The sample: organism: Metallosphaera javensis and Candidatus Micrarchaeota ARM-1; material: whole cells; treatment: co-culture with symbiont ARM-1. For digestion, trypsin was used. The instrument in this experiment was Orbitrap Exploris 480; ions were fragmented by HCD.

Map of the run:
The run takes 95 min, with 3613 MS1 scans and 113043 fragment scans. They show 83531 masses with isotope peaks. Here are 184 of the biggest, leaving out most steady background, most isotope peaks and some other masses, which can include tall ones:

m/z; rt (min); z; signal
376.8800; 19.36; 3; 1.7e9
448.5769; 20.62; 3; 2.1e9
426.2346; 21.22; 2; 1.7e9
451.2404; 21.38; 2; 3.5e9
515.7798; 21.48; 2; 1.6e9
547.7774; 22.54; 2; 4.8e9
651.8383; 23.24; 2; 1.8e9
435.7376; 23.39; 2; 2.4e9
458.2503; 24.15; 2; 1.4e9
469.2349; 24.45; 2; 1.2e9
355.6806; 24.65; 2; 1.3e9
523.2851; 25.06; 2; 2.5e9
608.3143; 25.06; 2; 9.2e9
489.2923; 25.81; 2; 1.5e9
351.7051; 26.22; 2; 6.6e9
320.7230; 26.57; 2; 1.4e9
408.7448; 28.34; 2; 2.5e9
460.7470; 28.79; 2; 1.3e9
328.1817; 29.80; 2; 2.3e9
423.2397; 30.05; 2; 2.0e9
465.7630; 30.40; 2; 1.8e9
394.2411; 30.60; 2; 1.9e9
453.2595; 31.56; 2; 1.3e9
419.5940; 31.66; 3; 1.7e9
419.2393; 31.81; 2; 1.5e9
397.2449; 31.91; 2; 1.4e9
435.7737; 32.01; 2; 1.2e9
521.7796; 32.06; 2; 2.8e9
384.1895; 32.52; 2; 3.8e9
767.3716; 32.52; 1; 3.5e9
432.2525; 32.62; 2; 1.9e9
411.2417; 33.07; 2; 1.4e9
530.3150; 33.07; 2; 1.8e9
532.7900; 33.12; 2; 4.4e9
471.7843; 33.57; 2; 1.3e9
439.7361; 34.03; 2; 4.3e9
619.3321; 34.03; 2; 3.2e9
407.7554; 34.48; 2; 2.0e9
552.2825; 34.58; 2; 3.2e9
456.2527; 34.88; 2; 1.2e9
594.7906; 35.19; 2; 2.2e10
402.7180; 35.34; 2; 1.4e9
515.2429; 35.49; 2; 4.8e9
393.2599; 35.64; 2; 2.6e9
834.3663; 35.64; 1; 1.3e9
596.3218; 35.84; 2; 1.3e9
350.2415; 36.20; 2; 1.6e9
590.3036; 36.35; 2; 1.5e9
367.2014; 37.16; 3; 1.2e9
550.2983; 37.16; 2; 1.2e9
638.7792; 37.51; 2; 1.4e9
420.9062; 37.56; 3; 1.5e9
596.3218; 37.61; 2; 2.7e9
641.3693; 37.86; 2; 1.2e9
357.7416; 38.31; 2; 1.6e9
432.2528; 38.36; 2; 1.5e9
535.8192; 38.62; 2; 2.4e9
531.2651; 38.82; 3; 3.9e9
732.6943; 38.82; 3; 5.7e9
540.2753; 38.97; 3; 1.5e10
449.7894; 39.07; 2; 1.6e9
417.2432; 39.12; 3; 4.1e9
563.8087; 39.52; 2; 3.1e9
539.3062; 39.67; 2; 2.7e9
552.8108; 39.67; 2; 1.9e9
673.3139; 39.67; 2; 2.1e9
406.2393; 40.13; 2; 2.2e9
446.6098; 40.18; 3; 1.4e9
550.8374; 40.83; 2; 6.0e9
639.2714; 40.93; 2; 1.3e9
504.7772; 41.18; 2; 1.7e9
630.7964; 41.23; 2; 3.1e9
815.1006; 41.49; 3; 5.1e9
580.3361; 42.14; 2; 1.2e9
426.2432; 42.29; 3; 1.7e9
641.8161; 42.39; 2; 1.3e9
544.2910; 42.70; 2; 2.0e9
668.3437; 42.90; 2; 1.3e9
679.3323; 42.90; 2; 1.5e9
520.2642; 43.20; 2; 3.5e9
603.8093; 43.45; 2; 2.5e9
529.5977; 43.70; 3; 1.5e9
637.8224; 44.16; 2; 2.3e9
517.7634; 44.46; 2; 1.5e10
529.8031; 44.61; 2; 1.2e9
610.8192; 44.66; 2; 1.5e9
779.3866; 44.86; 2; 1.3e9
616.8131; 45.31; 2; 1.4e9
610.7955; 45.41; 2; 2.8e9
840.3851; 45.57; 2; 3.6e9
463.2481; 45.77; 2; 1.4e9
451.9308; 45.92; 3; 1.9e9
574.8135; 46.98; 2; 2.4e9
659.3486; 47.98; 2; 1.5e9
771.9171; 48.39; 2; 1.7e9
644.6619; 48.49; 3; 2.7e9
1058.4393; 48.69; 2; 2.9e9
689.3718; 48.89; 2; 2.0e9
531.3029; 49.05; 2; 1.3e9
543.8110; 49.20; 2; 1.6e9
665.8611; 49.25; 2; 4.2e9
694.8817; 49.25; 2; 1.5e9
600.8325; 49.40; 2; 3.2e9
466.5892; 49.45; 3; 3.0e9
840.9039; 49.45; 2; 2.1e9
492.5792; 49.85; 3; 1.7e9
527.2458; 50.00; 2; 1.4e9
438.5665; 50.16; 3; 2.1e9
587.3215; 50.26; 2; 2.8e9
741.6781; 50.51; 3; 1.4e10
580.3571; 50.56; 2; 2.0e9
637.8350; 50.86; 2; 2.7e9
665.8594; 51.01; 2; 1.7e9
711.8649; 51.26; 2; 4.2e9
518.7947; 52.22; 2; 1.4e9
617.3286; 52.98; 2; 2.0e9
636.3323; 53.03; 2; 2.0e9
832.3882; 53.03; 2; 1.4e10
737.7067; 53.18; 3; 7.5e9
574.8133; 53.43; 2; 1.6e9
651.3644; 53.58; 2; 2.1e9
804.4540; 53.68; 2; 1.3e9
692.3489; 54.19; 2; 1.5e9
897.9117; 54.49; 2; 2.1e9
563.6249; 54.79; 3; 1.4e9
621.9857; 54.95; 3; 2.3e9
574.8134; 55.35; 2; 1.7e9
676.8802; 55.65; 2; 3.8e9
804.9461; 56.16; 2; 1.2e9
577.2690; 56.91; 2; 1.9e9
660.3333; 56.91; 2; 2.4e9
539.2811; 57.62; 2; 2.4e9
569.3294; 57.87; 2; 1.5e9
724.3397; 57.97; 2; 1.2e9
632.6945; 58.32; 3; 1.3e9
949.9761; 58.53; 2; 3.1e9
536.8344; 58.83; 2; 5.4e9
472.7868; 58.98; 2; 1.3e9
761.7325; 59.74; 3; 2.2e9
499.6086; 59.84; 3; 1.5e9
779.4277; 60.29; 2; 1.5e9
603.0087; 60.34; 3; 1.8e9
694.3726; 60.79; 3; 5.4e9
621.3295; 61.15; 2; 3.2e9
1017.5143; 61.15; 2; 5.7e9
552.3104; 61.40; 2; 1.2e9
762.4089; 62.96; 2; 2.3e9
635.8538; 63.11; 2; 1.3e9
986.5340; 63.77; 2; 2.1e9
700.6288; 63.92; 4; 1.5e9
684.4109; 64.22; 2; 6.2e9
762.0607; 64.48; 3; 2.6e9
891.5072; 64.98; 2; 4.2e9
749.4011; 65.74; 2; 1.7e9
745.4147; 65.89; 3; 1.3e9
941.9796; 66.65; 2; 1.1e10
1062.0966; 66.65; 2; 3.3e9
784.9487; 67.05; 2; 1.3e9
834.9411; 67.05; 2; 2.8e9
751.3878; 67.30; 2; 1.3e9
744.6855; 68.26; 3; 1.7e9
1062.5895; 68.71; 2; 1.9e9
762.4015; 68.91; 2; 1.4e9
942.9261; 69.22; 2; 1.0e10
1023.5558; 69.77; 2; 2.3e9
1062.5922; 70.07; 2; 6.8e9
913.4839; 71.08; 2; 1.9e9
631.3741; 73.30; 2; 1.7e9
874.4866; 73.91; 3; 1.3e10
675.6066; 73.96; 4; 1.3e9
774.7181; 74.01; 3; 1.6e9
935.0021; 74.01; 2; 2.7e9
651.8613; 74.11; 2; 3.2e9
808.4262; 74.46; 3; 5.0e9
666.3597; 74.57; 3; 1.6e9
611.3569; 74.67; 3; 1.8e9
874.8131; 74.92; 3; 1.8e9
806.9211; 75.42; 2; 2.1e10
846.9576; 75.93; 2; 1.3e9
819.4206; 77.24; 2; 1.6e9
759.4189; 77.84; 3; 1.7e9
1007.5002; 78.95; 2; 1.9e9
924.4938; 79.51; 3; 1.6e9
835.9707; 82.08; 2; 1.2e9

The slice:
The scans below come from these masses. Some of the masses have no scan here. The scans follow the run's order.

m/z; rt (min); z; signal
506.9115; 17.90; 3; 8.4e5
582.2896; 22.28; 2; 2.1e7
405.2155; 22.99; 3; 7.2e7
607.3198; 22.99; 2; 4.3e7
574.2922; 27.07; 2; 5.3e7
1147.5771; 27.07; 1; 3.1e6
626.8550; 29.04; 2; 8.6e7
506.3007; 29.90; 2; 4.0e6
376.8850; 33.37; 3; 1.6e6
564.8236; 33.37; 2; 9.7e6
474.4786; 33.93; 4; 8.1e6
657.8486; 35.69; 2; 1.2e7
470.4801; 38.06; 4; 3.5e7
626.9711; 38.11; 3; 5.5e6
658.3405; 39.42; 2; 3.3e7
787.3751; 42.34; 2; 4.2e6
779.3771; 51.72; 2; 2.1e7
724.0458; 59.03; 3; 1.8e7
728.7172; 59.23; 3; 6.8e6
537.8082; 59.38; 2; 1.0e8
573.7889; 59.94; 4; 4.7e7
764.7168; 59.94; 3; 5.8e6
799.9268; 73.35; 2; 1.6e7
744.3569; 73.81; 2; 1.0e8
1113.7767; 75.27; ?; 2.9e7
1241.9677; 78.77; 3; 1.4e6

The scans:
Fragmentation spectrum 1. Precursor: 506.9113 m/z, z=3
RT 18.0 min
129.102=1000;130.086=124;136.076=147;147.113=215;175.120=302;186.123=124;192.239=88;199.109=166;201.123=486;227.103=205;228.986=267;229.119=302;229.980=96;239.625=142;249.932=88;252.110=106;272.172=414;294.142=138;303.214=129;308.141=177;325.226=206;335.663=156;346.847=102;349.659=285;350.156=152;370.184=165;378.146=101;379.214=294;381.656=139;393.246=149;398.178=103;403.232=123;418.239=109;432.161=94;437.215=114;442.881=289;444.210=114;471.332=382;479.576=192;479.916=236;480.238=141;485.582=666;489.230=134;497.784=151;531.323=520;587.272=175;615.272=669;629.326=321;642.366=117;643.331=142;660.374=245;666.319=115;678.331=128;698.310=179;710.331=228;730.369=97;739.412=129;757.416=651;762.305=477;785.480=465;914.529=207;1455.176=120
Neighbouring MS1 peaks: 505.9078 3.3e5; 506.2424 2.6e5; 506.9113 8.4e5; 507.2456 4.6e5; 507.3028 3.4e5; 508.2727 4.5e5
Explained peaks:
| m/z | ion |
|---|---|
| 147.113 | y1 +K |
| 303.214 | y2 +R |
| 418.239 | y3 +D |
| 531.323 | y4 +L |
| 660.374 | y5 +E |
| 757.416 | y6 +P |
| 379.214 | y6++ |
| 710.331 | y11++ |
| 615.272 | b5 |
| 308.141 | b5++ |
| 762.305 | b6 +M[+15.9949] |
| 381.656 | b6++ |
| 129.102 | y1-H2O |
| 130.086 | y1-NH3 |
| 642.366 | y5-H2O |
| 643.331 | y5-NH3 |
| 739.412 | y6-H2O |
| 444.210 | y7-NH3++ |
| 678.331 | y11-CH4SO++ |
| 698.310 | b6-CH4SO |
| 485.582 | precursor-CH4SO+++ |
Shortlist:
- VDRDEM[+15.9949]PELDRK (confidence 99%)

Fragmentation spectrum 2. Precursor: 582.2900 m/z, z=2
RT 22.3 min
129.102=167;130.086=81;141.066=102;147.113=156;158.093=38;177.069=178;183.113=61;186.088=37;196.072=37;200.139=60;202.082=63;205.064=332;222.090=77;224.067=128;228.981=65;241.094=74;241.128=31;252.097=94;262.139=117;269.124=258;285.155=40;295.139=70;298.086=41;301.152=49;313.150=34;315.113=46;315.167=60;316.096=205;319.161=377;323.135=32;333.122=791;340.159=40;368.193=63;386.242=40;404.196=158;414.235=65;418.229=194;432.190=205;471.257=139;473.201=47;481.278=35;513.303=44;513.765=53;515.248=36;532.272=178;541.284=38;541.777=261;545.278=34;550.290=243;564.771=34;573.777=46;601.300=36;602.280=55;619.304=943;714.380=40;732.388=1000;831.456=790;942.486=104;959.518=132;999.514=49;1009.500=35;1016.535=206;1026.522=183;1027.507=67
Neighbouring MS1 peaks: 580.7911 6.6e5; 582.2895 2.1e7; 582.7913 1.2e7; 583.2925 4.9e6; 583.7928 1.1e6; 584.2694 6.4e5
Explained peaks:
| m/z | ion |
|---|---|
| 147.113 | y1 +K |
| 262.139 | y2 +D |
| 319.161 | y3 +G |
| 418.229 | y4 +V |
| 532.272 | y5 +N |
| 619.304 | y6 +S |
| 732.388 | y7 +I |
| 831.456 | y8 +V |
| 959.518 | y9 +Q |
| 1016.535 | y10 +G |
| 205.064 | b2 +M[+15.9949]G |
| 333.122 | b3 +Q |
| 432.190 | b4 +V |
| 545.278 | b5 +I |
| 129.102 | y1-H2O |
| 130.086 | y1-NH3 |
| 301.152 | y3-H2O |
| 515.248 | y5-NH3 |
| 601.300 | y6-H2O |
| 602.280 | y6-NH3 |
| 714.380 | y7-H2O |
| 942.486 | y9-NH3 |
| 471.257 | y9-H2O++ |
| 999.514 | y10-NH3 |
| 141.066 | b2-CH4SO |
| 269.124 | b3-CH4SO |
| 315.113 | b3-H2O |
| 316.096 | b3-NH3 |
| 368.193 | b4-CH4SO |
| 481.278 | b5-CH4SO |
| 177.069 | a2 |
| 404.196 | a4 |
| 550.290 | precursor-CH4SO++ |
| 573.777 | precursor-NH3++ |
| 158.093 | int. GQ-CO |
| 186.088 | int. GQ |
| 202.082 | int. SN |
| 285.155 | int. GQV |
| 315.167 | int. ISN |
| 414.235 | int. VISN |
Shortlist:
- M[+15.9949]GQVISNVGDK (confidence 99%)

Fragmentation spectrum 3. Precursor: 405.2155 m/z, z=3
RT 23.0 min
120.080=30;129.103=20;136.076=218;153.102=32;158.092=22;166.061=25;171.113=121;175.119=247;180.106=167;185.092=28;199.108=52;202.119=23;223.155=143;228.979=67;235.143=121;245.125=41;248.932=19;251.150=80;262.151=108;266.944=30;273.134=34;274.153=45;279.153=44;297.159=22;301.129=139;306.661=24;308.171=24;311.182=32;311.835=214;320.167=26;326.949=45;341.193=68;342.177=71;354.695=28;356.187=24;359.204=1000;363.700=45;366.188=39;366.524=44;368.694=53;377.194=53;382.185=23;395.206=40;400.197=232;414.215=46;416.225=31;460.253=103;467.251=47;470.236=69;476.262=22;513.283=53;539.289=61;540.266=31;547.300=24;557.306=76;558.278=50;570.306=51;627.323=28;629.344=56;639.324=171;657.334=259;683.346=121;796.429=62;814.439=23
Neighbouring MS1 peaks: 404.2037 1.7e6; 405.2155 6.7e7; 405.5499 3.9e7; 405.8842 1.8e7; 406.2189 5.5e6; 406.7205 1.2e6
Explained peaks:
| m/z | ion |
|---|---|
| 175.119 | y1 +R |
| 262.151 | y2 +S |
| 359.204 | y3 +P |
| 180.106 | y3++ |
| 460.253 | y4 +T |
| 557.306 | y5 +P |
| 279.153 | y5++ |
| 814.439 | y8 +IGS |
| 476.262 | y9++ +H |
| 400.197 | b3 +VYH |
| 513.283 | b4 +I |
| 570.306 | b5 +G |
| 657.334 | b6 +S |
| 158.092 | y1-NH3 |
| 341.193 | y3-H2O |
| 342.177 | y3-NH3 |
| 539.289 | y5-H2O |
| 683.346 | y7-H2O |
| 796.429 | y8-H2O |
| 467.251 | y9-H2O++ |
| 245.125 | b2-H2O |
| 382.185 | b3-H2O |
| 639.324 | b6-H2O |
| 320.167 | b6-H2O++ |
| 368.694 | b7-H2O++ |
| 235.143 | a2 |
| 629.344 | a6 |
| 171.113 | int. IG |
| 185.092 | int. SP |
| 199.108 | int. PT |
| 223.155 | int. HI-CO |
| 251.150 | int. HI |
| 273.134 | int. YH-CO |
| 301.129 | int. YH |
| 308.171 | int. HIG |
| 395.206 | int. HIGS |
| 414.215 | int. YHI |
| 136.076 | imm. Y |
Shortlist:
- VYHIGSPTPSR (confidence 99%)

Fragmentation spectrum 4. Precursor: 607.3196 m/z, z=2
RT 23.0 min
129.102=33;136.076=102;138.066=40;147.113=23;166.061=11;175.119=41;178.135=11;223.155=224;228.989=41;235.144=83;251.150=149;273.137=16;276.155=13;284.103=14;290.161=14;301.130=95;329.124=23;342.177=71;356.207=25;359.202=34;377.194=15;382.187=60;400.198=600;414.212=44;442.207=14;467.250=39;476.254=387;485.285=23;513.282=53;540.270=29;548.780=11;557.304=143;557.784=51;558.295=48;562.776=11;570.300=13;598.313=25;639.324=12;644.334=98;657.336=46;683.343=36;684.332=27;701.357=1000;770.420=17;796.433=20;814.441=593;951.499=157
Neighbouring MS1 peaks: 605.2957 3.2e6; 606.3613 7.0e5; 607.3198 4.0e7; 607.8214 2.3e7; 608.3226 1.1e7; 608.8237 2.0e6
The same neutral mass as scan 3, at another charge and at about the same time. Shared peaks include that scan's b4, b5, b6, y1, y3, y5, y8 and y9++.
Explained peaks:
| m/z | ion |
|---|---|
| 175.119 | y1 +R |
| 359.202 | y3 +PS |
| 557.304 | y5 +PT |
| 644.334 | y6 +S |
| 701.357 | y7 +G |
| 814.441 | y8 +I |
| 951.499 | y9 +H |
| 476.254 | y9++ |
| 557.784 | y10++ +Y |
| 400.198 | b3 +VYH |
| 513.282 | b4 +I |
| 570.300 | b5 +G |
| 657.336 | b6 +S |
| 342.177 | y3-NH3 |
| 683.343 | y7-H2O |
| 684.332 | y7-NH3 |
| 796.433 | y8-H2O |
| 467.250 | y9-H2O++ |
| 548.780 | y10-H2O++ |
| 382.187 | b3-H2O |
| 639.324 | b6-H2O |
| 235.144 | a2 |
| 485.285 | a4 |
| 598.313 | precursor-H2O++ |
| 223.155 | int. HI-CO |
| 251.150 | int. HI |
| 301.130 | int. YH |
| 414.212 | int. YHI |
| 136.076 | imm. Y |
Shortlist:
- VYHIGSPTPSR (confidence 99%)

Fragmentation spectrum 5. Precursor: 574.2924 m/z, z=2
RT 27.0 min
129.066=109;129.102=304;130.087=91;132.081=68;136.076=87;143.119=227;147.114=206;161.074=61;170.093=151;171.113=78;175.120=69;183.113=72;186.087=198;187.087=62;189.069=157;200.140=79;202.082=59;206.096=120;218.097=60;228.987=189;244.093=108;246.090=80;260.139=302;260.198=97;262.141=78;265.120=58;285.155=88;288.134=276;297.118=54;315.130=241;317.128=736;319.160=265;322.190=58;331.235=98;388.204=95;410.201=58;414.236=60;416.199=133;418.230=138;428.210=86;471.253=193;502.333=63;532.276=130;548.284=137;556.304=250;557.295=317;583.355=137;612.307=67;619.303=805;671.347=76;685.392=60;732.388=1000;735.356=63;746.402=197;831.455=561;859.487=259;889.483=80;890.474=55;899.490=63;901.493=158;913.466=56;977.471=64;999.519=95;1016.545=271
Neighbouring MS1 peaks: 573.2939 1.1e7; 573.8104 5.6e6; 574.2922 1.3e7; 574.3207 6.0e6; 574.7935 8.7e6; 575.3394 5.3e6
Compared with scan 2, the neutral mass is about 16.00 Da lighter. Recurring here: that scan's y2, y3, y4, y5, y6, y7, y8 and y10. Shifted by that mass: that scan's b2 to 189.069, b3 to 317.128, b4 to 416.199.
Explained peaks:
| m/z | ion |
|---|---|
| 147.114 | y1 +K |
| 262.141 | y2 +D |
| 319.160 | y3 +G |
| 418.230 | y4 +V |
| 532.276 | y5 +N |
| 619.303 | y6 +S |
| 732.388 | y7 +I |
| 831.455 | y8 +V |
| 1016.545 | y10 +GQ |
| 189.069 | b2 +MG |
| 317.128 | b3 +Q |
| 416.199 | b4 +V |
| 129.102 | y1-H2O |
| 130.087 | y1-NH3 |
| 471.253 | y9-H2O++ |
| 999.519 | y10-NH3 |
| 161.074 | a2 |
| 388.204 | a4 |
| 186.087 | int. GQ |
| 202.082 | int. SN |
| 285.155 | int. GQV |
| 414.236 | int. VISN |
Shortlist:
- MGQVISNVGDK (confidence 99%)

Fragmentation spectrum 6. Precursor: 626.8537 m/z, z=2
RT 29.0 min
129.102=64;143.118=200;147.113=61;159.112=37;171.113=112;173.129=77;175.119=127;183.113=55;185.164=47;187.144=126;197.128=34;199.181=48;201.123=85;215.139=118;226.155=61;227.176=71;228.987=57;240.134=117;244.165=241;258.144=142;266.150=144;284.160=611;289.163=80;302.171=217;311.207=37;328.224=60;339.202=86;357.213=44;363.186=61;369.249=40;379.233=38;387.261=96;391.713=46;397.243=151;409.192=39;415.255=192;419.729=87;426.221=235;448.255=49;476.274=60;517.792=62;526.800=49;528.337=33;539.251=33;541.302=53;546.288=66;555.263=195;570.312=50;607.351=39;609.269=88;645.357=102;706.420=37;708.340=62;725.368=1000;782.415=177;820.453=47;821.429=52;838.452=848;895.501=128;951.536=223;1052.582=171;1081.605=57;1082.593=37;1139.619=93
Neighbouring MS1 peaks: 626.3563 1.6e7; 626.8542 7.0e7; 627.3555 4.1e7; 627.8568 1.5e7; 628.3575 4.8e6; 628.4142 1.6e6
Explained peaks:
| m/z | ion |
|---|---|
| 147.113 | y1 +K |
| 244.165 | y2 +P |
| 546.288 | y5 +NST |
| 645.357 | y6 +V |
| 782.415 | y7 +H |
| 391.713 | y7++ |
| 895.501 | y8 +L |
| 448.255 | y8++ |
| 1081.605 | y10 +SV |
| 541.302 | y10++ |
| 171.113 | b2 +GL |
| 258.144 | b3 +S |
| 357.213 | b4 +V |
| 607.351 | b6 +LH |
| 706.420 | b7 +V |
| 129.102 | y1-H2O |
| 226.155 | y2-H2O |
| 240.134 | b3-H2O |
| 339.202 | b4-H2O |
| 143.118 | a2 |
Shortlist:
- GLSVLHVNSTPK at M+1 (confidence 90%)

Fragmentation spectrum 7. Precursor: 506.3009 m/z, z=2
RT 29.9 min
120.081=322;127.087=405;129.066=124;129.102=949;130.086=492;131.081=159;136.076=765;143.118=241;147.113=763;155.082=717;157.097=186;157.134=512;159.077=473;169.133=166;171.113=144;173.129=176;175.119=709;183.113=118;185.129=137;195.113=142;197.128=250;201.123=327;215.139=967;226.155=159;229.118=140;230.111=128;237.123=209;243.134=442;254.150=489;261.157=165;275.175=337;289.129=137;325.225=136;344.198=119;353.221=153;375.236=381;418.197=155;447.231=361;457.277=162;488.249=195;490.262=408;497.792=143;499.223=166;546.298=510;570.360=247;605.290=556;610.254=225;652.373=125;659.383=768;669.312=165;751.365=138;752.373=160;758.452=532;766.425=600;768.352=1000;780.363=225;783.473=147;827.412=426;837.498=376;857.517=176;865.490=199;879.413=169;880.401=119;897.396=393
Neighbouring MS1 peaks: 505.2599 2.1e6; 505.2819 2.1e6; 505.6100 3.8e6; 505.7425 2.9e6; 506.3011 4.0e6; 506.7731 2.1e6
Explained peaks:
| m/z | ion |
|---|---|
| 175.119 | y1 +R |
| 447.231 | y4 +GSQ |
| 546.298 | y5 +V |
| 659.383 | y6 +L |
| 758.452 | y7 +V |
| 857.517 | y8 +V |
| 155.082 | b2 +GP |
| 254.150 | b3 +V |
| 353.221 | b4 +V |
| 127.087 | a2 |
| 226.155 | a3 |
| 325.225 | a4 |
| 497.792 | precursor-NH3++ |
Shortlist:
- GPVVLVGSQR (confidence 99%)

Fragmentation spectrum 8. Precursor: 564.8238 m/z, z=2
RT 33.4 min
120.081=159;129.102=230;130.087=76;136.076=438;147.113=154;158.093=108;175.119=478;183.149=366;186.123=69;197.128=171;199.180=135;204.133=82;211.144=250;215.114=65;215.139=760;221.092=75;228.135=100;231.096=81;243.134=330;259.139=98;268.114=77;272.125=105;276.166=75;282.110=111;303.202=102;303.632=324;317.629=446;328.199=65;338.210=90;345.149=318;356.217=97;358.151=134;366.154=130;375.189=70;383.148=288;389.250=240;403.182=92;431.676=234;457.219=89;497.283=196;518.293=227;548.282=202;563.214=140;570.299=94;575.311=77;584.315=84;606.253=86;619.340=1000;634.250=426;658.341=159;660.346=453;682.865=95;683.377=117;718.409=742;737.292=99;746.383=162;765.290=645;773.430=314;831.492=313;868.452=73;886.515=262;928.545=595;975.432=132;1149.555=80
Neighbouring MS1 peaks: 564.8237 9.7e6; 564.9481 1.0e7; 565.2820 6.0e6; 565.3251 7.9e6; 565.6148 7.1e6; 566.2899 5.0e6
Explained peaks:
| m/z | ion |
|---|---|
| 147.113 | y1 +K |
| 204.133 | y2 +G |
| 303.202 | y3 +V |
| 497.283 | y5 +GH |
| 660.346 | y6 +Y |
| 773.430 | y7 +L |
| 886.515 | y8 +L |
| 243.134 | b2 +EI |
| 356.217 | b3 +L |
| 129.102 | y1-H2O |
| 130.087 | y1-NH3 |
| 186.123 | y2-H2O |
| 338.210 | b3-H2O |
| 215.139 | a2 |
| 358.151 | int. YGH |
| 457.219 | int. YGHV |
| 136.076 | imm. Y |
Shortlist:
- EILLYGHVGK (confidence 99%)

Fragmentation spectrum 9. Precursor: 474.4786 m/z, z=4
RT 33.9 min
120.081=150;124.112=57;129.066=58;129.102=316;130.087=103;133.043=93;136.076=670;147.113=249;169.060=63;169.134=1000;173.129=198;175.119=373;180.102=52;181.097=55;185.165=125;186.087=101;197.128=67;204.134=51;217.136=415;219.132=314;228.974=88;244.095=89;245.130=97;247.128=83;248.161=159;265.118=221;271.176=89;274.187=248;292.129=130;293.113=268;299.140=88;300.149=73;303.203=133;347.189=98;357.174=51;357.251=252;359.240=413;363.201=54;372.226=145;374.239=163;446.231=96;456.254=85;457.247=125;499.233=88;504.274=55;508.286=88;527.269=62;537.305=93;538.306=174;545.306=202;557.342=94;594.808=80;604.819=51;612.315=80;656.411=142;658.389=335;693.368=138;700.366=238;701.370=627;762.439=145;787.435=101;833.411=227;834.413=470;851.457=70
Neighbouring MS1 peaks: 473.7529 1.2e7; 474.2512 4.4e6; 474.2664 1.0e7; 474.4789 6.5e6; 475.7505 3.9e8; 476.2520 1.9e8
Explained peaks:
| m/z | ion |
|---|---|
| 147.113 | y1 +K |
| 204.134 | y2 +G |
| 372.226 | y4 +PA |
| 693.368 | y7 +PSH |
| 347.189 | y7++ |
| 499.233 | b4 |
| 612.315 | b5 +L |
| 129.102 | y1-H2O |
| 130.087 | y1-NH3 |
| 197.128 | b2-CH4SO |
| 120.081 | imm. F |
| 133.043 | imm. C(cam) |
Shortlist:
- LM[+15.9949]THLPFC[+57.0215]ADPSHPAGK (confidence 90%)

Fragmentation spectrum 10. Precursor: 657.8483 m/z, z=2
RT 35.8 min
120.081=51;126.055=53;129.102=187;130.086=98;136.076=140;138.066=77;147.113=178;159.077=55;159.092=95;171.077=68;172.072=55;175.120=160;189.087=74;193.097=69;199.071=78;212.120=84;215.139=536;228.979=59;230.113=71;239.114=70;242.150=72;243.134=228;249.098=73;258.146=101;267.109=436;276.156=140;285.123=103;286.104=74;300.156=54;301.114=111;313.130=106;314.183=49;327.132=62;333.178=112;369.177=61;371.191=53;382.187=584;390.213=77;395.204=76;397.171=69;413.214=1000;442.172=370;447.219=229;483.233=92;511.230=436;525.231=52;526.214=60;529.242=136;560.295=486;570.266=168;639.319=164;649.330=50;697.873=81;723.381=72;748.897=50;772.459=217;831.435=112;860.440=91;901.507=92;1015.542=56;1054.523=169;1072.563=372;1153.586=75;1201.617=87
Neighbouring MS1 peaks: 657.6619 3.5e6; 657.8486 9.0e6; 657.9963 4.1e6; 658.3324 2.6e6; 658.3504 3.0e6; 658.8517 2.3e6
Explained peaks:
| m/z | ion |
|---|---|
| 147.113 | y1 +K |
| 276.156 | y2 +E |
| 333.178 | y3 +G |
| 447.219 | y4 +N |
| 772.459 | y7 +LVI |
| 901.507 | y8 +E |
| 1015.542 | y9 +N |
| 1072.563 | y10 +G |
| 1201.617 | y11 +E |
| 243.134 | b2 +LE |
| 300.156 | b3 +G |
| 129.102 | y1-H2O |
| 130.086 | y1-NH3 |
| 258.146 | y2-H2O |
| 397.171 | b4-NH3 |
| 525.231 | b5-H2O |
| 526.214 | b5-NH3 |
| 215.139 | a2 |
| 649.330 | precursor-NH3++ |
| 301.114 | int. EGN |
Shortlist:
- LEGNELVINGEK (confidence 99%)

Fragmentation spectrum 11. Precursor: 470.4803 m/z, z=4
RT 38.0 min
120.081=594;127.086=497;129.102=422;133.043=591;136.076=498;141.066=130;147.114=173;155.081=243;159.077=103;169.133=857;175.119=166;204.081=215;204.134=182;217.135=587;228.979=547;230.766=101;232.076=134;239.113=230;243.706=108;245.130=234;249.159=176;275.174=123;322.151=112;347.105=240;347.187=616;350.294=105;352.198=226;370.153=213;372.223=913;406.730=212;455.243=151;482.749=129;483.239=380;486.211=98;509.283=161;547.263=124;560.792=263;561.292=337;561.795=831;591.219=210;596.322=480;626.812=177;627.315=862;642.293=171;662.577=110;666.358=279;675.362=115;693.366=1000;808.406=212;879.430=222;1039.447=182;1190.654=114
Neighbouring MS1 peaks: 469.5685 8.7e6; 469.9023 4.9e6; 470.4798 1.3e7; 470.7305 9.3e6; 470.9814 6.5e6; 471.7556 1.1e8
Against scan 9, the neutral mass is about 15.99 Da lighter. The peaks in common include that scan's y1, y2 and y4. Moved by the same mass: scan 9's b4 to 483.239, b5 to 596.322.
Explained peaks:
| m/z | ion |
|---|---|
| 147.114 | y1 +K |
| 204.134 | y2 +G |
| 275.174 | y3 +A |
| 372.223 | y4 +P |
| 509.283 | y5 +H |
| 808.406 | y8 +DPS |
| 879.430 | y9 +A |
| 1039.447 | y10 +C[+57.0215] |
| 245.130 | b2 +LM |
| 483.239 | b4 +TH |
| 596.322 | b5 +L |
| 693.366 | b6 +P |
| 347.187 | b6++ |
| 642.293 | b11++ |
| 129.102 | y1-H2O |
| 675.362 | b6-H2O |
| 217.135 | a2 |
| 455.243 | a4 |
| 322.151 | int. PSH |
| 352.198 | int. THL |
| 370.153 | int. MTH |
| 547.263 | int. PSHPAG |
| 591.219 | int. PFC[+57.0215]AD |
| 120.081 | imm. F |
| 133.043 | imm. C(cam) |
Shortlist:
- LMTHLPFC[+57.0215]ADPSHPAGK (confidence 99%)

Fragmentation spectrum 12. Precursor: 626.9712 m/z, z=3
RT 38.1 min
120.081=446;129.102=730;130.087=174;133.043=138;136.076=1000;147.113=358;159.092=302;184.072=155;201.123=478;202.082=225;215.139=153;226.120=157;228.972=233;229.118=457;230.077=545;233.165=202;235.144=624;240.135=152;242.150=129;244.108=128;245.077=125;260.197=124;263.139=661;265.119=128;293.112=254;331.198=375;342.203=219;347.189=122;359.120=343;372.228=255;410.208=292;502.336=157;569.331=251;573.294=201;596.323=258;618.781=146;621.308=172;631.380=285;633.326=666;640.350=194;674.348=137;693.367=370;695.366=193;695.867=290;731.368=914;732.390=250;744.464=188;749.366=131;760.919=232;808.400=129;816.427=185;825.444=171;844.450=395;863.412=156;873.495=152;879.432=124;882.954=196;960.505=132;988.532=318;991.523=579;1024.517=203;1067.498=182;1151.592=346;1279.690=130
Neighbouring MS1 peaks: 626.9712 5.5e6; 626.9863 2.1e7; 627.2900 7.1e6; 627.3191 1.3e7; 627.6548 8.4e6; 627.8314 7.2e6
The same neutral mass as scan 11, at another charge and at about the same time. The peaks in common include scan 11's b5, b6, b6++, y1, y4, y8 and y9.
Explained peaks:
| m/z | ion |
|---|---|
| 147.113 | y1 +K |
| 372.228 | y4 +PAG |
| 808.400 | y8 |
| 879.432 | y9 +A |
| 596.323 | b5 |
| 693.367 | b6 +P |
| 347.189 | b6++ |
| 129.102 | y1-H2O |
| 130.087 | y1-NH3 |
| 621.308 | precursor-NH3+++ |
| 120.081 | imm. F |
| 133.043 | imm. C(cam) |
Shortlist:
- LMTHLPFC[+57.0215]ADPSHPAGK (confidence 90%)

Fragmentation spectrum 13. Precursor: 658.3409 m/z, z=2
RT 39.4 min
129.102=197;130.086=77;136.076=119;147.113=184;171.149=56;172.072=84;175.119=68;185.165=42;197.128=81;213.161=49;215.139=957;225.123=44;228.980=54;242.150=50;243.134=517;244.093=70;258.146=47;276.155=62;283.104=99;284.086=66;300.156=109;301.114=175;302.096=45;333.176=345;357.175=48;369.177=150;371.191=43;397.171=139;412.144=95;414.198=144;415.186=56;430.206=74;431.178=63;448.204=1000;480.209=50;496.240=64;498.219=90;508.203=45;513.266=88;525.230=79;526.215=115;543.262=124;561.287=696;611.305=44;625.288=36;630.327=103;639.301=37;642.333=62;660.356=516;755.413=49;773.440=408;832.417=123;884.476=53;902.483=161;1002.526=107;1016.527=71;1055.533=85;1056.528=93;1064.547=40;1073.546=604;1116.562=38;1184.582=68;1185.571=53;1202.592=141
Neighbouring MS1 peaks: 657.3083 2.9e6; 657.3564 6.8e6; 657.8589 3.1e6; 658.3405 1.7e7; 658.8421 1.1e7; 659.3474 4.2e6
Relative to scan 10, this peptide measures about 0.99 Da heavier. The peaks in common include that scan's b2, b3, y1, y2 and y3. Shifted by that mass: that scan's y4 to 448.204, y7 to 773.440, y8 to 902.483, y9 to 1016.527, y10 to 1073.546.
Explained peaks:
| m/z | ion |
|---|---|
| 147.113 | y1 +K |
| 276.155 | y2 +E |
| 333.176 | y3 +G |
| 448.204 | y4 +N[+0.9840] |
| 561.287 | y5 +I |
| 660.356 | y6 +V |
| 773.440 | y7 +L |
| 902.483 | y8 +E |
| 1016.527 | y9 +N |
| 1073.546 | y10 +G |
| 1202.592 | y11 +E |
| 243.134 | b2 +LE |
| 300.156 | b3 +G |
| 414.198 | b4 +N |
| 129.102 | y1-H2O |
| 130.086 | y1-NH3 |
| 258.146 | y2-H2O |
| 431.178 | y4-NH3 |
| 884.476 | y8-H2O |
| 1055.533 | y10-H2O |
| 1056.528 | y10-NH3 |
| 1184.582 | y11-H2O |
| 1185.571 | y11-NH3 |
| 225.123 | b2-H2O |
| 397.171 | b4-NH3 |
| 525.230 | b5-H2O |
| 526.215 | b5-NH3 |
| 639.301 | b6-NH3 |
| 215.139 | a2 |
| 172.072 | int. GN |
| 185.165 | int. LV-CO |
| 213.161 | int. LV |
| 244.093 | int. NE |
| 283.104 | int. EGN-H2O |
| 284.086 | int. N[+0.9840]GE-H2O |
| 301.114 | int. EGN |
| 302.096 | int. N[+0.9840]GE |
| 357.175 | int. NEL |
Shortlist:
- LEGNELVIN[+0.9840]GEK (confidence 99%)

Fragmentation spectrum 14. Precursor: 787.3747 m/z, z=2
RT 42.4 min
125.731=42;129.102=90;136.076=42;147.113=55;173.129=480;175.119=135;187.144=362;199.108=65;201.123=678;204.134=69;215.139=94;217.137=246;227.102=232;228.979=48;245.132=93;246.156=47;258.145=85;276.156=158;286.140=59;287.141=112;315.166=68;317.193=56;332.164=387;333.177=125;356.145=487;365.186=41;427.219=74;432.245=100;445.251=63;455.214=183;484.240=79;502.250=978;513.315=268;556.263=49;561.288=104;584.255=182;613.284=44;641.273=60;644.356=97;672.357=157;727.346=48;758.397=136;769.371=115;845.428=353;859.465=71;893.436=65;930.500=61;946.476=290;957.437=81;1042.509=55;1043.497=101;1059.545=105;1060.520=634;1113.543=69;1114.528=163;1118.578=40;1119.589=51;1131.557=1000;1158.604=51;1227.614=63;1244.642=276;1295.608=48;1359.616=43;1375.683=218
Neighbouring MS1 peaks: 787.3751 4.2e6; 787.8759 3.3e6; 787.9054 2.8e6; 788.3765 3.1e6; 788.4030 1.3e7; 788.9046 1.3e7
Explained peaks:
| m/z | ion |
|---|---|
| 147.113 | y1 +K |
| 365.186 | y3 +AM[+15.9949] |
| 727.346 | y7 |
| 957.437 | y9 +TE |
| 1359.616 | y13 |
| 215.139 | b2 +TI |
| 129.102 | y1-H2O |
| 893.436 | y9-CH4SO |
| 1295.608 | y13-CH4SO |
| 187.144 | a2 |
| 136.076 | imm. Y |
Shortlist:
- TISDSITEGYAAAM[+15.9949]K (confidence 90%)

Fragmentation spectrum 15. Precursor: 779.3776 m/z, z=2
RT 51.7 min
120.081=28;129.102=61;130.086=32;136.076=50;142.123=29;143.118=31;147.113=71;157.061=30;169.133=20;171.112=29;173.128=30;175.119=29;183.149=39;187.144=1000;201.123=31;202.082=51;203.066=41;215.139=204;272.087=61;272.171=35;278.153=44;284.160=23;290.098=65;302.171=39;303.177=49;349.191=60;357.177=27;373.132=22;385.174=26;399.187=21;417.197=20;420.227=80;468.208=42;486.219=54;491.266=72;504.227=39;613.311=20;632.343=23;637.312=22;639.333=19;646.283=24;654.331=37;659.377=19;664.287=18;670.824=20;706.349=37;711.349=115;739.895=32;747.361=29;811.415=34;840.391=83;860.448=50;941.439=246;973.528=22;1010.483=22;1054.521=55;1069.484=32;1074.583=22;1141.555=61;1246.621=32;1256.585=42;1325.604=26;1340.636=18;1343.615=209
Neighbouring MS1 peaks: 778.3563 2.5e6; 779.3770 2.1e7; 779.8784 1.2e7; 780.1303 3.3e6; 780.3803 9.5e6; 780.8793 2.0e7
Against scan 14, the neutral mass is about 15.99 Da lighter. Shared peaks include that scan's b2 and y1. Shifted by that mass: that scan's y3 to 349.191, y7 to 711.349, y9 to 941.439, y13 to 1343.615.
Explained peaks:
| m/z | ion |
|---|---|
| 147.113 | y1 +K |
| 278.153 | y2 +M |
| 349.191 | y3 +A |
| 420.227 | y4 +A |
| 491.266 | y5 +A |
| 654.331 | y6 +Y |
| 711.349 | y7 +G |
| 840.391 | y8 +E |
| 941.439 | y9 +T |
| 1054.521 | y10 +I |
| 1141.555 | y11 +S |
| 1256.585 | y12 +D |
| 1343.615 | y13 +S |
| 215.139 | b2 +TI |
| 302.171 | b3 +S |
| 417.197 | b4 +D |
| 504.227 | b5 +S |
| 129.102 | y1-H2O |
| 130.086 | y1-NH3 |
| 1325.604 | y13-H2O |
| 284.160 | b3-H2O |
| 399.187 | b4-H2O |
| 486.219 | b5-H2O |
| 187.144 | a2 |
| 173.128 | int. IS-CO |
| 201.123 | int. IS |
| 203.066 | int. SD |
| 272.087 | int. SDS-H2O |
| 290.098 | int. SDS |
| 136.076 | imm. Y |
Shortlist:
- TISDSITEGYAAAMK (confidence 99%)

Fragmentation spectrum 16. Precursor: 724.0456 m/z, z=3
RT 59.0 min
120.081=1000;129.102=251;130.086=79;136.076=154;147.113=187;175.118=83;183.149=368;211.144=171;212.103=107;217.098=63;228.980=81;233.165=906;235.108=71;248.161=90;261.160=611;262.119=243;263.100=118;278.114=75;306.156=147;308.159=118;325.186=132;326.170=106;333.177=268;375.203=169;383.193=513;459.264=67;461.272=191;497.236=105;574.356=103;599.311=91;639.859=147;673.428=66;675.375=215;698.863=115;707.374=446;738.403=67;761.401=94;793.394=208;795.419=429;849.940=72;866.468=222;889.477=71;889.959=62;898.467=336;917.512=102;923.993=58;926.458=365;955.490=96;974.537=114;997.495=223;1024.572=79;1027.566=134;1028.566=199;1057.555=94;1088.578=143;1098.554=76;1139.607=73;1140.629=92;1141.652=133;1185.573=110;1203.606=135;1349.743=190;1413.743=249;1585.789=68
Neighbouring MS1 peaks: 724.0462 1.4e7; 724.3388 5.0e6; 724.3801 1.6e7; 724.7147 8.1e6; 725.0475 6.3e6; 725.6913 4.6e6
Explained peaks:
| m/z | ion |
|---|---|
| 147.113 | y1 +K |
| 333.177 | y3 +GE |
| 461.272 | y4 +K |
| 574.356 | y5 +I |
| 673.428 | y6 +V |
| 917.512 | y8 +PM[+15.9949] |
| 459.264 | y8++ |
| 974.537 | y9 +G |
| 1088.578 | y10 +N |
| 1203.606 | y11 +D |
| 1413.743 | y13 +PL |
| 707.374 | y13++ |
| 1585.789 | y15 +GD |
| 793.394 | y15++ |
| 849.940 | y16++ +L |
| 898.467 | y17++ +P |
| 599.311 | y17+++ |
| 955.490 | y18++ +N |
| 261.160 | b2 +IF |
| 375.203 | b3 +N |
| 129.102 | y1-H2O |
| 130.086 | y1-NH3 |
| 1139.607 | y11-CH4SO |
| 1349.743 | y13-CH4SO |
| 675.375 | y13-CH4SO++ |
| 698.863 | y13-NH3++ |
| 761.401 | y15-CH4SO++ |
| 866.468 | y17-CH4SO++ |
| 889.959 | y17-NH3++ |
| 233.165 | a2 |
| 183.149 | int. PL-CO |
| 211.144 | int. PL |
| 212.103 | int. NP |
| 262.119 | int. FN |
| 325.186 | int. NPL |
| 326.170 | int. DPL |
| 383.193 | int. PLGD |
| 497.236 | int. PLDNG |
| 120.081 | imm. F |
Shortlist:
- IFNPLGDPLDNGPM[+15.9949]VIKGEK (confidence 99%)

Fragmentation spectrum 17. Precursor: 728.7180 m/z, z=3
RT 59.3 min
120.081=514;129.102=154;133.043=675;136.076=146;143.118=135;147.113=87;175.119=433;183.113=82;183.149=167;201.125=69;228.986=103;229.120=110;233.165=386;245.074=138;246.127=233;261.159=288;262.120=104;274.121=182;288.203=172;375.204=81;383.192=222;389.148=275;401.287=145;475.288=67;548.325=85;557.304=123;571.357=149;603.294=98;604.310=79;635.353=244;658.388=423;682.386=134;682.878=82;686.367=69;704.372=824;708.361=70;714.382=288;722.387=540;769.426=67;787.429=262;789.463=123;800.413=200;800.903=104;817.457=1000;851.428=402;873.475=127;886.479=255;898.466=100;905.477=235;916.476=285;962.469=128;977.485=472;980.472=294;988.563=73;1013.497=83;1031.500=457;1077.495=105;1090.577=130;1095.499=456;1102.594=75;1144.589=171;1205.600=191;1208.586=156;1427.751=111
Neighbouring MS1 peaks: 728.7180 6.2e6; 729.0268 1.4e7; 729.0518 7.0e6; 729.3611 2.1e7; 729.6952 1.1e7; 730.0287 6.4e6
Explained peaks:
| m/z | ion |
|---|---|
| 147.113 | y1 +K |
| 475.288 | y4 +K[+14.0157]GE |
| 988.563 | y9 |
| 1102.594 | y10 +N |
| 1427.751 | y13 +PLD |
| 714.382 | y13++ |
| 800.413 | y15++ +GD |
| 905.477 | y17++ +PL |
| 261.159 | b2 +IF |
| 375.204 | b3 +N |
| 129.102 | y1-H2O |
| 817.457 | y7-NH3 |
| 682.386 | y13-CH4SO++ |
| 873.475 | y17-CH4SO++ |
| 233.165 | a2 |
| 383.192 | int. PLGD |
| 120.081 | imm. F |
Shortlist:
- IFNPLGDPLDNGPM[+15.9949]VIK[+14.0157]GEK (confidence 30%)
- IFNPLGDPLDNGPM[+15.9949]VIKGE[+14.0157]K (confidence 10%)
Localization is not certain.

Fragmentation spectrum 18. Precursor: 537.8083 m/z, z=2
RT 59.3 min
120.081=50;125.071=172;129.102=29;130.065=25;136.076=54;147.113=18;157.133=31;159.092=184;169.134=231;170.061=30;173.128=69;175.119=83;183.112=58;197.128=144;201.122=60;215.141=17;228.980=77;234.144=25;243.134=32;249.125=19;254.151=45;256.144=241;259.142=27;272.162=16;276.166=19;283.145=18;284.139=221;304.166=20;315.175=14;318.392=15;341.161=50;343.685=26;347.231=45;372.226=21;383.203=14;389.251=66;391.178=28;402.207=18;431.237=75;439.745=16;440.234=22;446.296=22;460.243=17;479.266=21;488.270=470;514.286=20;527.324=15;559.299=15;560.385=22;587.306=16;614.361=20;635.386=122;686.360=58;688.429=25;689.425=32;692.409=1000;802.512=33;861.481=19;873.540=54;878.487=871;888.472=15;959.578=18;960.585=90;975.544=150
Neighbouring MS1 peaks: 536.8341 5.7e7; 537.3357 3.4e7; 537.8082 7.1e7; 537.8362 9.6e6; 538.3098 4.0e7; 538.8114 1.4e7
Explained peaks:
| m/z | ion |
|---|---|
| 175.119 | y1 +R |
| 276.166 | y2 +T |
| 389.251 | y3 +I |
| 635.386 | y5 +FV |
| 692.409 | y6 +G |
| 878.487 | y7 +W |
| 439.745 | y7++ |
| 975.544 | y8 +P |
| 488.270 | y8++ |
| 197.128 | b2 +VP |
| 383.203 | b3 +W |
| 440.234 | b4 +G |
| 587.306 | b5 +F |
| 686.360 | b6 +V |
| 259.142 | y2-NH3 |
| 372.226 | y3-NH3 |
| 431.237 | y7-NH3++ |
| 479.266 | y8-H2O++ |
| 169.134 | a2 |
| 559.299 | a5 |
| 256.144 | int. PW-CO |
| 284.139 | int. PW |
| 304.166 | int. GFV |
| 341.161 | int. PWG |
| 391.178 | int. WGF |
| 120.081 | imm. F |
| 159.092 | imm. W |
Shortlist:
- VPWGFVITR (confidence 99%)

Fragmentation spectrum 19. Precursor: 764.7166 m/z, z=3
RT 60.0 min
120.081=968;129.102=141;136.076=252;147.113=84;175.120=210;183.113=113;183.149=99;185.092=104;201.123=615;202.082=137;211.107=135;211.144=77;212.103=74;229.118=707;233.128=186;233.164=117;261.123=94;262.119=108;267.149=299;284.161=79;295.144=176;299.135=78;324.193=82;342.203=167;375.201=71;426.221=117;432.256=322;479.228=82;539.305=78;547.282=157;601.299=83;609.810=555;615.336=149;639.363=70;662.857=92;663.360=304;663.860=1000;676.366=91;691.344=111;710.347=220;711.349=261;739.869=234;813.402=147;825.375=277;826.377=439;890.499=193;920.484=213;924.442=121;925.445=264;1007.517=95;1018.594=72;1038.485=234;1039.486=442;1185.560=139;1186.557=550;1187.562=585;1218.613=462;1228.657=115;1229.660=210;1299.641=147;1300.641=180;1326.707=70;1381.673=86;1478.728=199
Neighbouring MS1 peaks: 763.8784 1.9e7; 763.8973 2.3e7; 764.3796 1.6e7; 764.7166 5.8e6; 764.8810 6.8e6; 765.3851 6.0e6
Explained peaks:
| m/z | ion |
|---|---|
| 175.120 | y1 +R |
| 426.221 | y4 +GHG |
| 539.305 | y5 +L |
| 676.366 | y6 +H |
| 920.484 | y8 +PF |
| 1007.517 | y9 +S |
| 1218.613 | y11 +PN |
| 609.810 | y11++ |
| 1381.673 | y12 +Y |
| 691.344 | y12++ |
| 1478.728 | y13 +P |
| 739.869 | y13++ |
| 813.402 | y14++ +F |
| 295.144 | b2 +FF |
| 601.299 | y11-NH3++ |
| 479.228 | b4-H2O |
| 925.445 | b16-NH3++ |
| 267.149 | a2 |
| 299.135 | int. PNS |
| 120.081 | imm. F |
| 136.076 | imm. Y |
Shortlist:
- FFTTVAFPYPNSPFHLGHGR (confidence 99%)

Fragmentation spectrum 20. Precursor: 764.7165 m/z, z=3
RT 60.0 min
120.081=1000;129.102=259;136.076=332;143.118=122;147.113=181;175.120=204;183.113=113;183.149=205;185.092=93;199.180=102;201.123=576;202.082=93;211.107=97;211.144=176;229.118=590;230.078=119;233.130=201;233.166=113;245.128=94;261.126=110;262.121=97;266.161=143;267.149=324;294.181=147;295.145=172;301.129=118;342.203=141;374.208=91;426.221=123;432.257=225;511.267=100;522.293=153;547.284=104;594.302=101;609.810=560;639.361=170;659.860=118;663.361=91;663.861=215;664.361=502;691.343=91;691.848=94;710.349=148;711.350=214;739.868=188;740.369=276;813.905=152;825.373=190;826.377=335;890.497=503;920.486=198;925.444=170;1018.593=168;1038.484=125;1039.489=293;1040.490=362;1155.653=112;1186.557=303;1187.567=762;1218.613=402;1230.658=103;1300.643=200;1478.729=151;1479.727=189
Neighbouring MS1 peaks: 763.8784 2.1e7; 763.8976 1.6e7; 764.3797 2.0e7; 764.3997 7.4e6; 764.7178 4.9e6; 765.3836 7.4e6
Same precursor as scan 19 and at about the same time. The peaks in common include scan 19's y1, y4, y8, y11, y11++, y12++, y13 and y13++.
Explained peaks:
| m/z | ion |
|---|---|
| 175.120 | y1 +R |
| 426.221 | y4 +GHG |
| 920.486 | y8 |
| 1218.613 | y11 +PNS |
| 609.810 | y11++ |
| 691.343 | y12++ +Y |
| 1478.729 | y13 +P |
| 739.868 | y13++ |
| 295.145 | b2 +FF |
| 925.444 | b16-NH3++ |
| 267.149 | a2 |
| 120.081 | imm. F |
| 136.076 | imm. Y |
| 691.848 | y12++ iso1 |
| 740.369 | y13++ iso1 |
| 1479.727 | y13 iso1 |
Shortlist:
- FFTTVAFPYPNSPFHLGHGR (confidence 90%)

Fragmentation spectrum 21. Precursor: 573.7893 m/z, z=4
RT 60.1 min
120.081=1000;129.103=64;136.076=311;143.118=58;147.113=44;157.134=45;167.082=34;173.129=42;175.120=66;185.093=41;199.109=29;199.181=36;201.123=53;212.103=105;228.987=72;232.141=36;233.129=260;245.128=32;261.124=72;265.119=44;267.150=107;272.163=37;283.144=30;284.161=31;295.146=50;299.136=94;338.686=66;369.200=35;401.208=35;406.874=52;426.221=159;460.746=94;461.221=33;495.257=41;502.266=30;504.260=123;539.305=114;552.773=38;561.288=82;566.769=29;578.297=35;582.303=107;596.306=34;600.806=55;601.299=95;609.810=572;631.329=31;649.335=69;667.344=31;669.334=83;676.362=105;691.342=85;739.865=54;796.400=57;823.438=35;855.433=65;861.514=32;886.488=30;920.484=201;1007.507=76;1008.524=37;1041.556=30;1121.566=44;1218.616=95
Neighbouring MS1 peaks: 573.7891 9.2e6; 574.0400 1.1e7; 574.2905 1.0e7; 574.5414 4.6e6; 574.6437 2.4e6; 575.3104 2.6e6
Same neutral mass as scan 19, in a different charge state and at about the same time. Shared peaks include scan 19's y5, y6, y8, y9, y11, y11++, y12++ and y13++.
Explained peaks:
| m/z | ion |
|---|---|
| 175.120 | y1 +R |
| 232.141 | y2 +G |
| 369.200 | y3 +H |
| 426.221 | y4 +G |
| 539.305 | y5 +L |
| 676.362 | y6 +H |
| 338.686 | y6++ |
| 823.438 | y7 +F |
| 920.484 | y8 +P |
| 460.746 | y8++ |
| 1007.507 | y9 +S |
| 504.260 | y9++ |
| 1121.566 | y10 +N |
| 561.288 | y10++ |
| 1218.616 | y11 +P |
| 609.810 | y11++ |
| 406.874 | y11+++ |
| 691.342 | y12++ +Y |
| 739.865 | y13++ +P |
| 295.146 | b2 +FF |
| 596.306 | b5 +TTV |
| 667.344 | b6 +A |
| 495.257 | y9-H2O++ |
| 552.773 | y10-NH3++ |
| 600.806 | y11-H2O++ |
| 601.299 | y11-NH3++ |
| 578.297 | b5-H2O |
| 649.335 | b6-H2O |
| 796.400 | b7-H2O |
| 267.150 | a2 |
| 167.082 | int. SP-H2O |
| 173.129 | int. TV-CO |
| 185.093 | int. SP |
| 201.123 | int. TV |
| 212.103 | int. PN |
| 233.129 | int. PY-CO |
| 245.128 | int. FP |
| 261.124 | int. PY |
| 272.163 | int. TVA |
| 299.136 | int. PNS |
| 120.081 | imm. F |
| 136.076 | imm. Y |
Shortlist:
- FFTTVAFPYPNSPFHLGHGR (confidence 99%)

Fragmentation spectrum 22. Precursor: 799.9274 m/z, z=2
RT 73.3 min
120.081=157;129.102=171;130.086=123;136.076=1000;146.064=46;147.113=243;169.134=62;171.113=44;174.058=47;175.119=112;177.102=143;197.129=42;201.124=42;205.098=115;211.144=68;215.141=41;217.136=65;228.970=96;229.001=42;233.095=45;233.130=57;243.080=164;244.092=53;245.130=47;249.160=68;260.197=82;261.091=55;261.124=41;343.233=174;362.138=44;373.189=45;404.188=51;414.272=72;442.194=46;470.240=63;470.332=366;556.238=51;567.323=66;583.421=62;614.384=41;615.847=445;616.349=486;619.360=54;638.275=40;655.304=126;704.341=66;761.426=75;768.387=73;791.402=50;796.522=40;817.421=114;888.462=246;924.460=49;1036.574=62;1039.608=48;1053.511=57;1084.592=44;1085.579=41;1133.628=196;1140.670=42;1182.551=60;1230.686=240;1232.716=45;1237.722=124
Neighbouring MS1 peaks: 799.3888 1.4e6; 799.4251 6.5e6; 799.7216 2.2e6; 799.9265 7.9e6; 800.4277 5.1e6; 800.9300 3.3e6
Explained peaks:
| m/z | ion |
|---|---|
| 147.113 | y1 +K |
| 260.197 | y2 +I |
| 470.332 | y4 +PL |
| 583.421 | y5 +I |
| 796.522 | y7 +NV |
| 1039.608 | y9 +NE |
| 1140.670 | y10 +T |
| 1237.722 | y11 +P |
| 619.360 | y11++ |
| 261.091 | b2 +[+42.0106]-SM |
| 362.138 | b3 +T |
| 129.102 | y1-H2O |
| 130.086 | y1-NH3 |
| 243.080 | b2-H2O |
| 233.095 | a2 |
| 791.402 | precursor-NH3++ |
| 442.194 | int. PTNE |
| 556.238 | int. PTNEN |
| 655.304 | int. PTNENV |
Shortlist:
- [+42.0106]-SMTPTNENVIPLIK (confidence 99%)

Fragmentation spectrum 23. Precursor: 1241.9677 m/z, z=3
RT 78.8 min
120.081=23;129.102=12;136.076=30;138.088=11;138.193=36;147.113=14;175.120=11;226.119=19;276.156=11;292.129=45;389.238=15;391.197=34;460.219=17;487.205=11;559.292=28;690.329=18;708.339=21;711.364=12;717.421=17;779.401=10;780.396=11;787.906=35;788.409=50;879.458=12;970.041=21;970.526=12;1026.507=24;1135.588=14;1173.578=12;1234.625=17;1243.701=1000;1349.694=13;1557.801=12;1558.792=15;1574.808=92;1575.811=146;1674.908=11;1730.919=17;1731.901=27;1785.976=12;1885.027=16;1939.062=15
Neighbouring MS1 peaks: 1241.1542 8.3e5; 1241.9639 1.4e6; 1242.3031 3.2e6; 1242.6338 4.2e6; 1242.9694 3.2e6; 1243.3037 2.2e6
Explained peaks:
| m/z | ion |
|---|---|
| 147.113 | y1 +K |
| 276.156 | y2 +E |
| 389.238 | y3 +L |
| 717.421 | y6 +NTL |
| 1349.694 | y11 |
| 1574.808 | y13 +PQ |
| 787.906 | y13++ |
| 292.129 | b2 +YQ |
| 391.197 | b3 +V |
| 708.339 | b6 +MSV |
| 129.102 | y1-H2O |
| 779.401 | y13-NH3++ |
| 690.329 | b6-H2O |
| 120.081 | imm. F |
| 136.076 | imm. Y |
| 788.409 | y13++ iso1 |
| 1575.811 | y13 iso1 |
Shortlist:
- YQVMSVPTVAVNESVEFIGVPQEENFLNTLLEK (confidence 90%)

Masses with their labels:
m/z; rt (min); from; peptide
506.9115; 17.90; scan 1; VDRDEM[+15.9949]PELDRK
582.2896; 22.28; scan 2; M[+15.9949]GQVISNVGDK
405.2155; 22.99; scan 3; VYHIGSPTPSR
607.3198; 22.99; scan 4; VYHIGSPTPSR
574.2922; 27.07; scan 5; MGQVISNVGDK
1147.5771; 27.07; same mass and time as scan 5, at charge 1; MGQVISNVGDK
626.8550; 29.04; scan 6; GLSVLHVNSTPK at M+1
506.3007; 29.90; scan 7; GPVVLVGSQR
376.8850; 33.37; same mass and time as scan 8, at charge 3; EILLYGHVGK
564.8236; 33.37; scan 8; EILLYGHVGK
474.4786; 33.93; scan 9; LM[+15.9949]THLPFC[+57.0215]ADPSHPAGK
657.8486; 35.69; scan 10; LEGNELVINGEK
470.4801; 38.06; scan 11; LMTHLPFC[+57.0215]ADPSHPAGK
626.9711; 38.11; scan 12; LMTHLPFC[+57.0215]ADPSHPAGK
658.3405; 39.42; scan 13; LEGNELVIN[+0.9840]GEK
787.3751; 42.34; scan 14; TISDSITEGYAAAM[+15.9949]K
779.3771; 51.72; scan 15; TISDSITEGYAAAMK
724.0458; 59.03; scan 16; IFNPLGDPLDNGPM[+15.9949]VIKGEK
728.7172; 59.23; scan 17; IFNPLGDPLDNGPM[+15.9949]VIK[+14.0157]GEK (only a guess)
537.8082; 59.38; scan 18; VPWGFVITR
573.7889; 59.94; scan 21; FFTTVAFPYPNSPFHLGHGR
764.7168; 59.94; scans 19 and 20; FFTTVAFPYPNSPFHLGHGR
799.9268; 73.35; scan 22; [+42.0106]-SMTPTNENVIPLIK
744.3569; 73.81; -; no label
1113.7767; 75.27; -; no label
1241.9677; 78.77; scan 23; YQVMSVPTVAVNESVEFIGVPQEENFLNTLLEK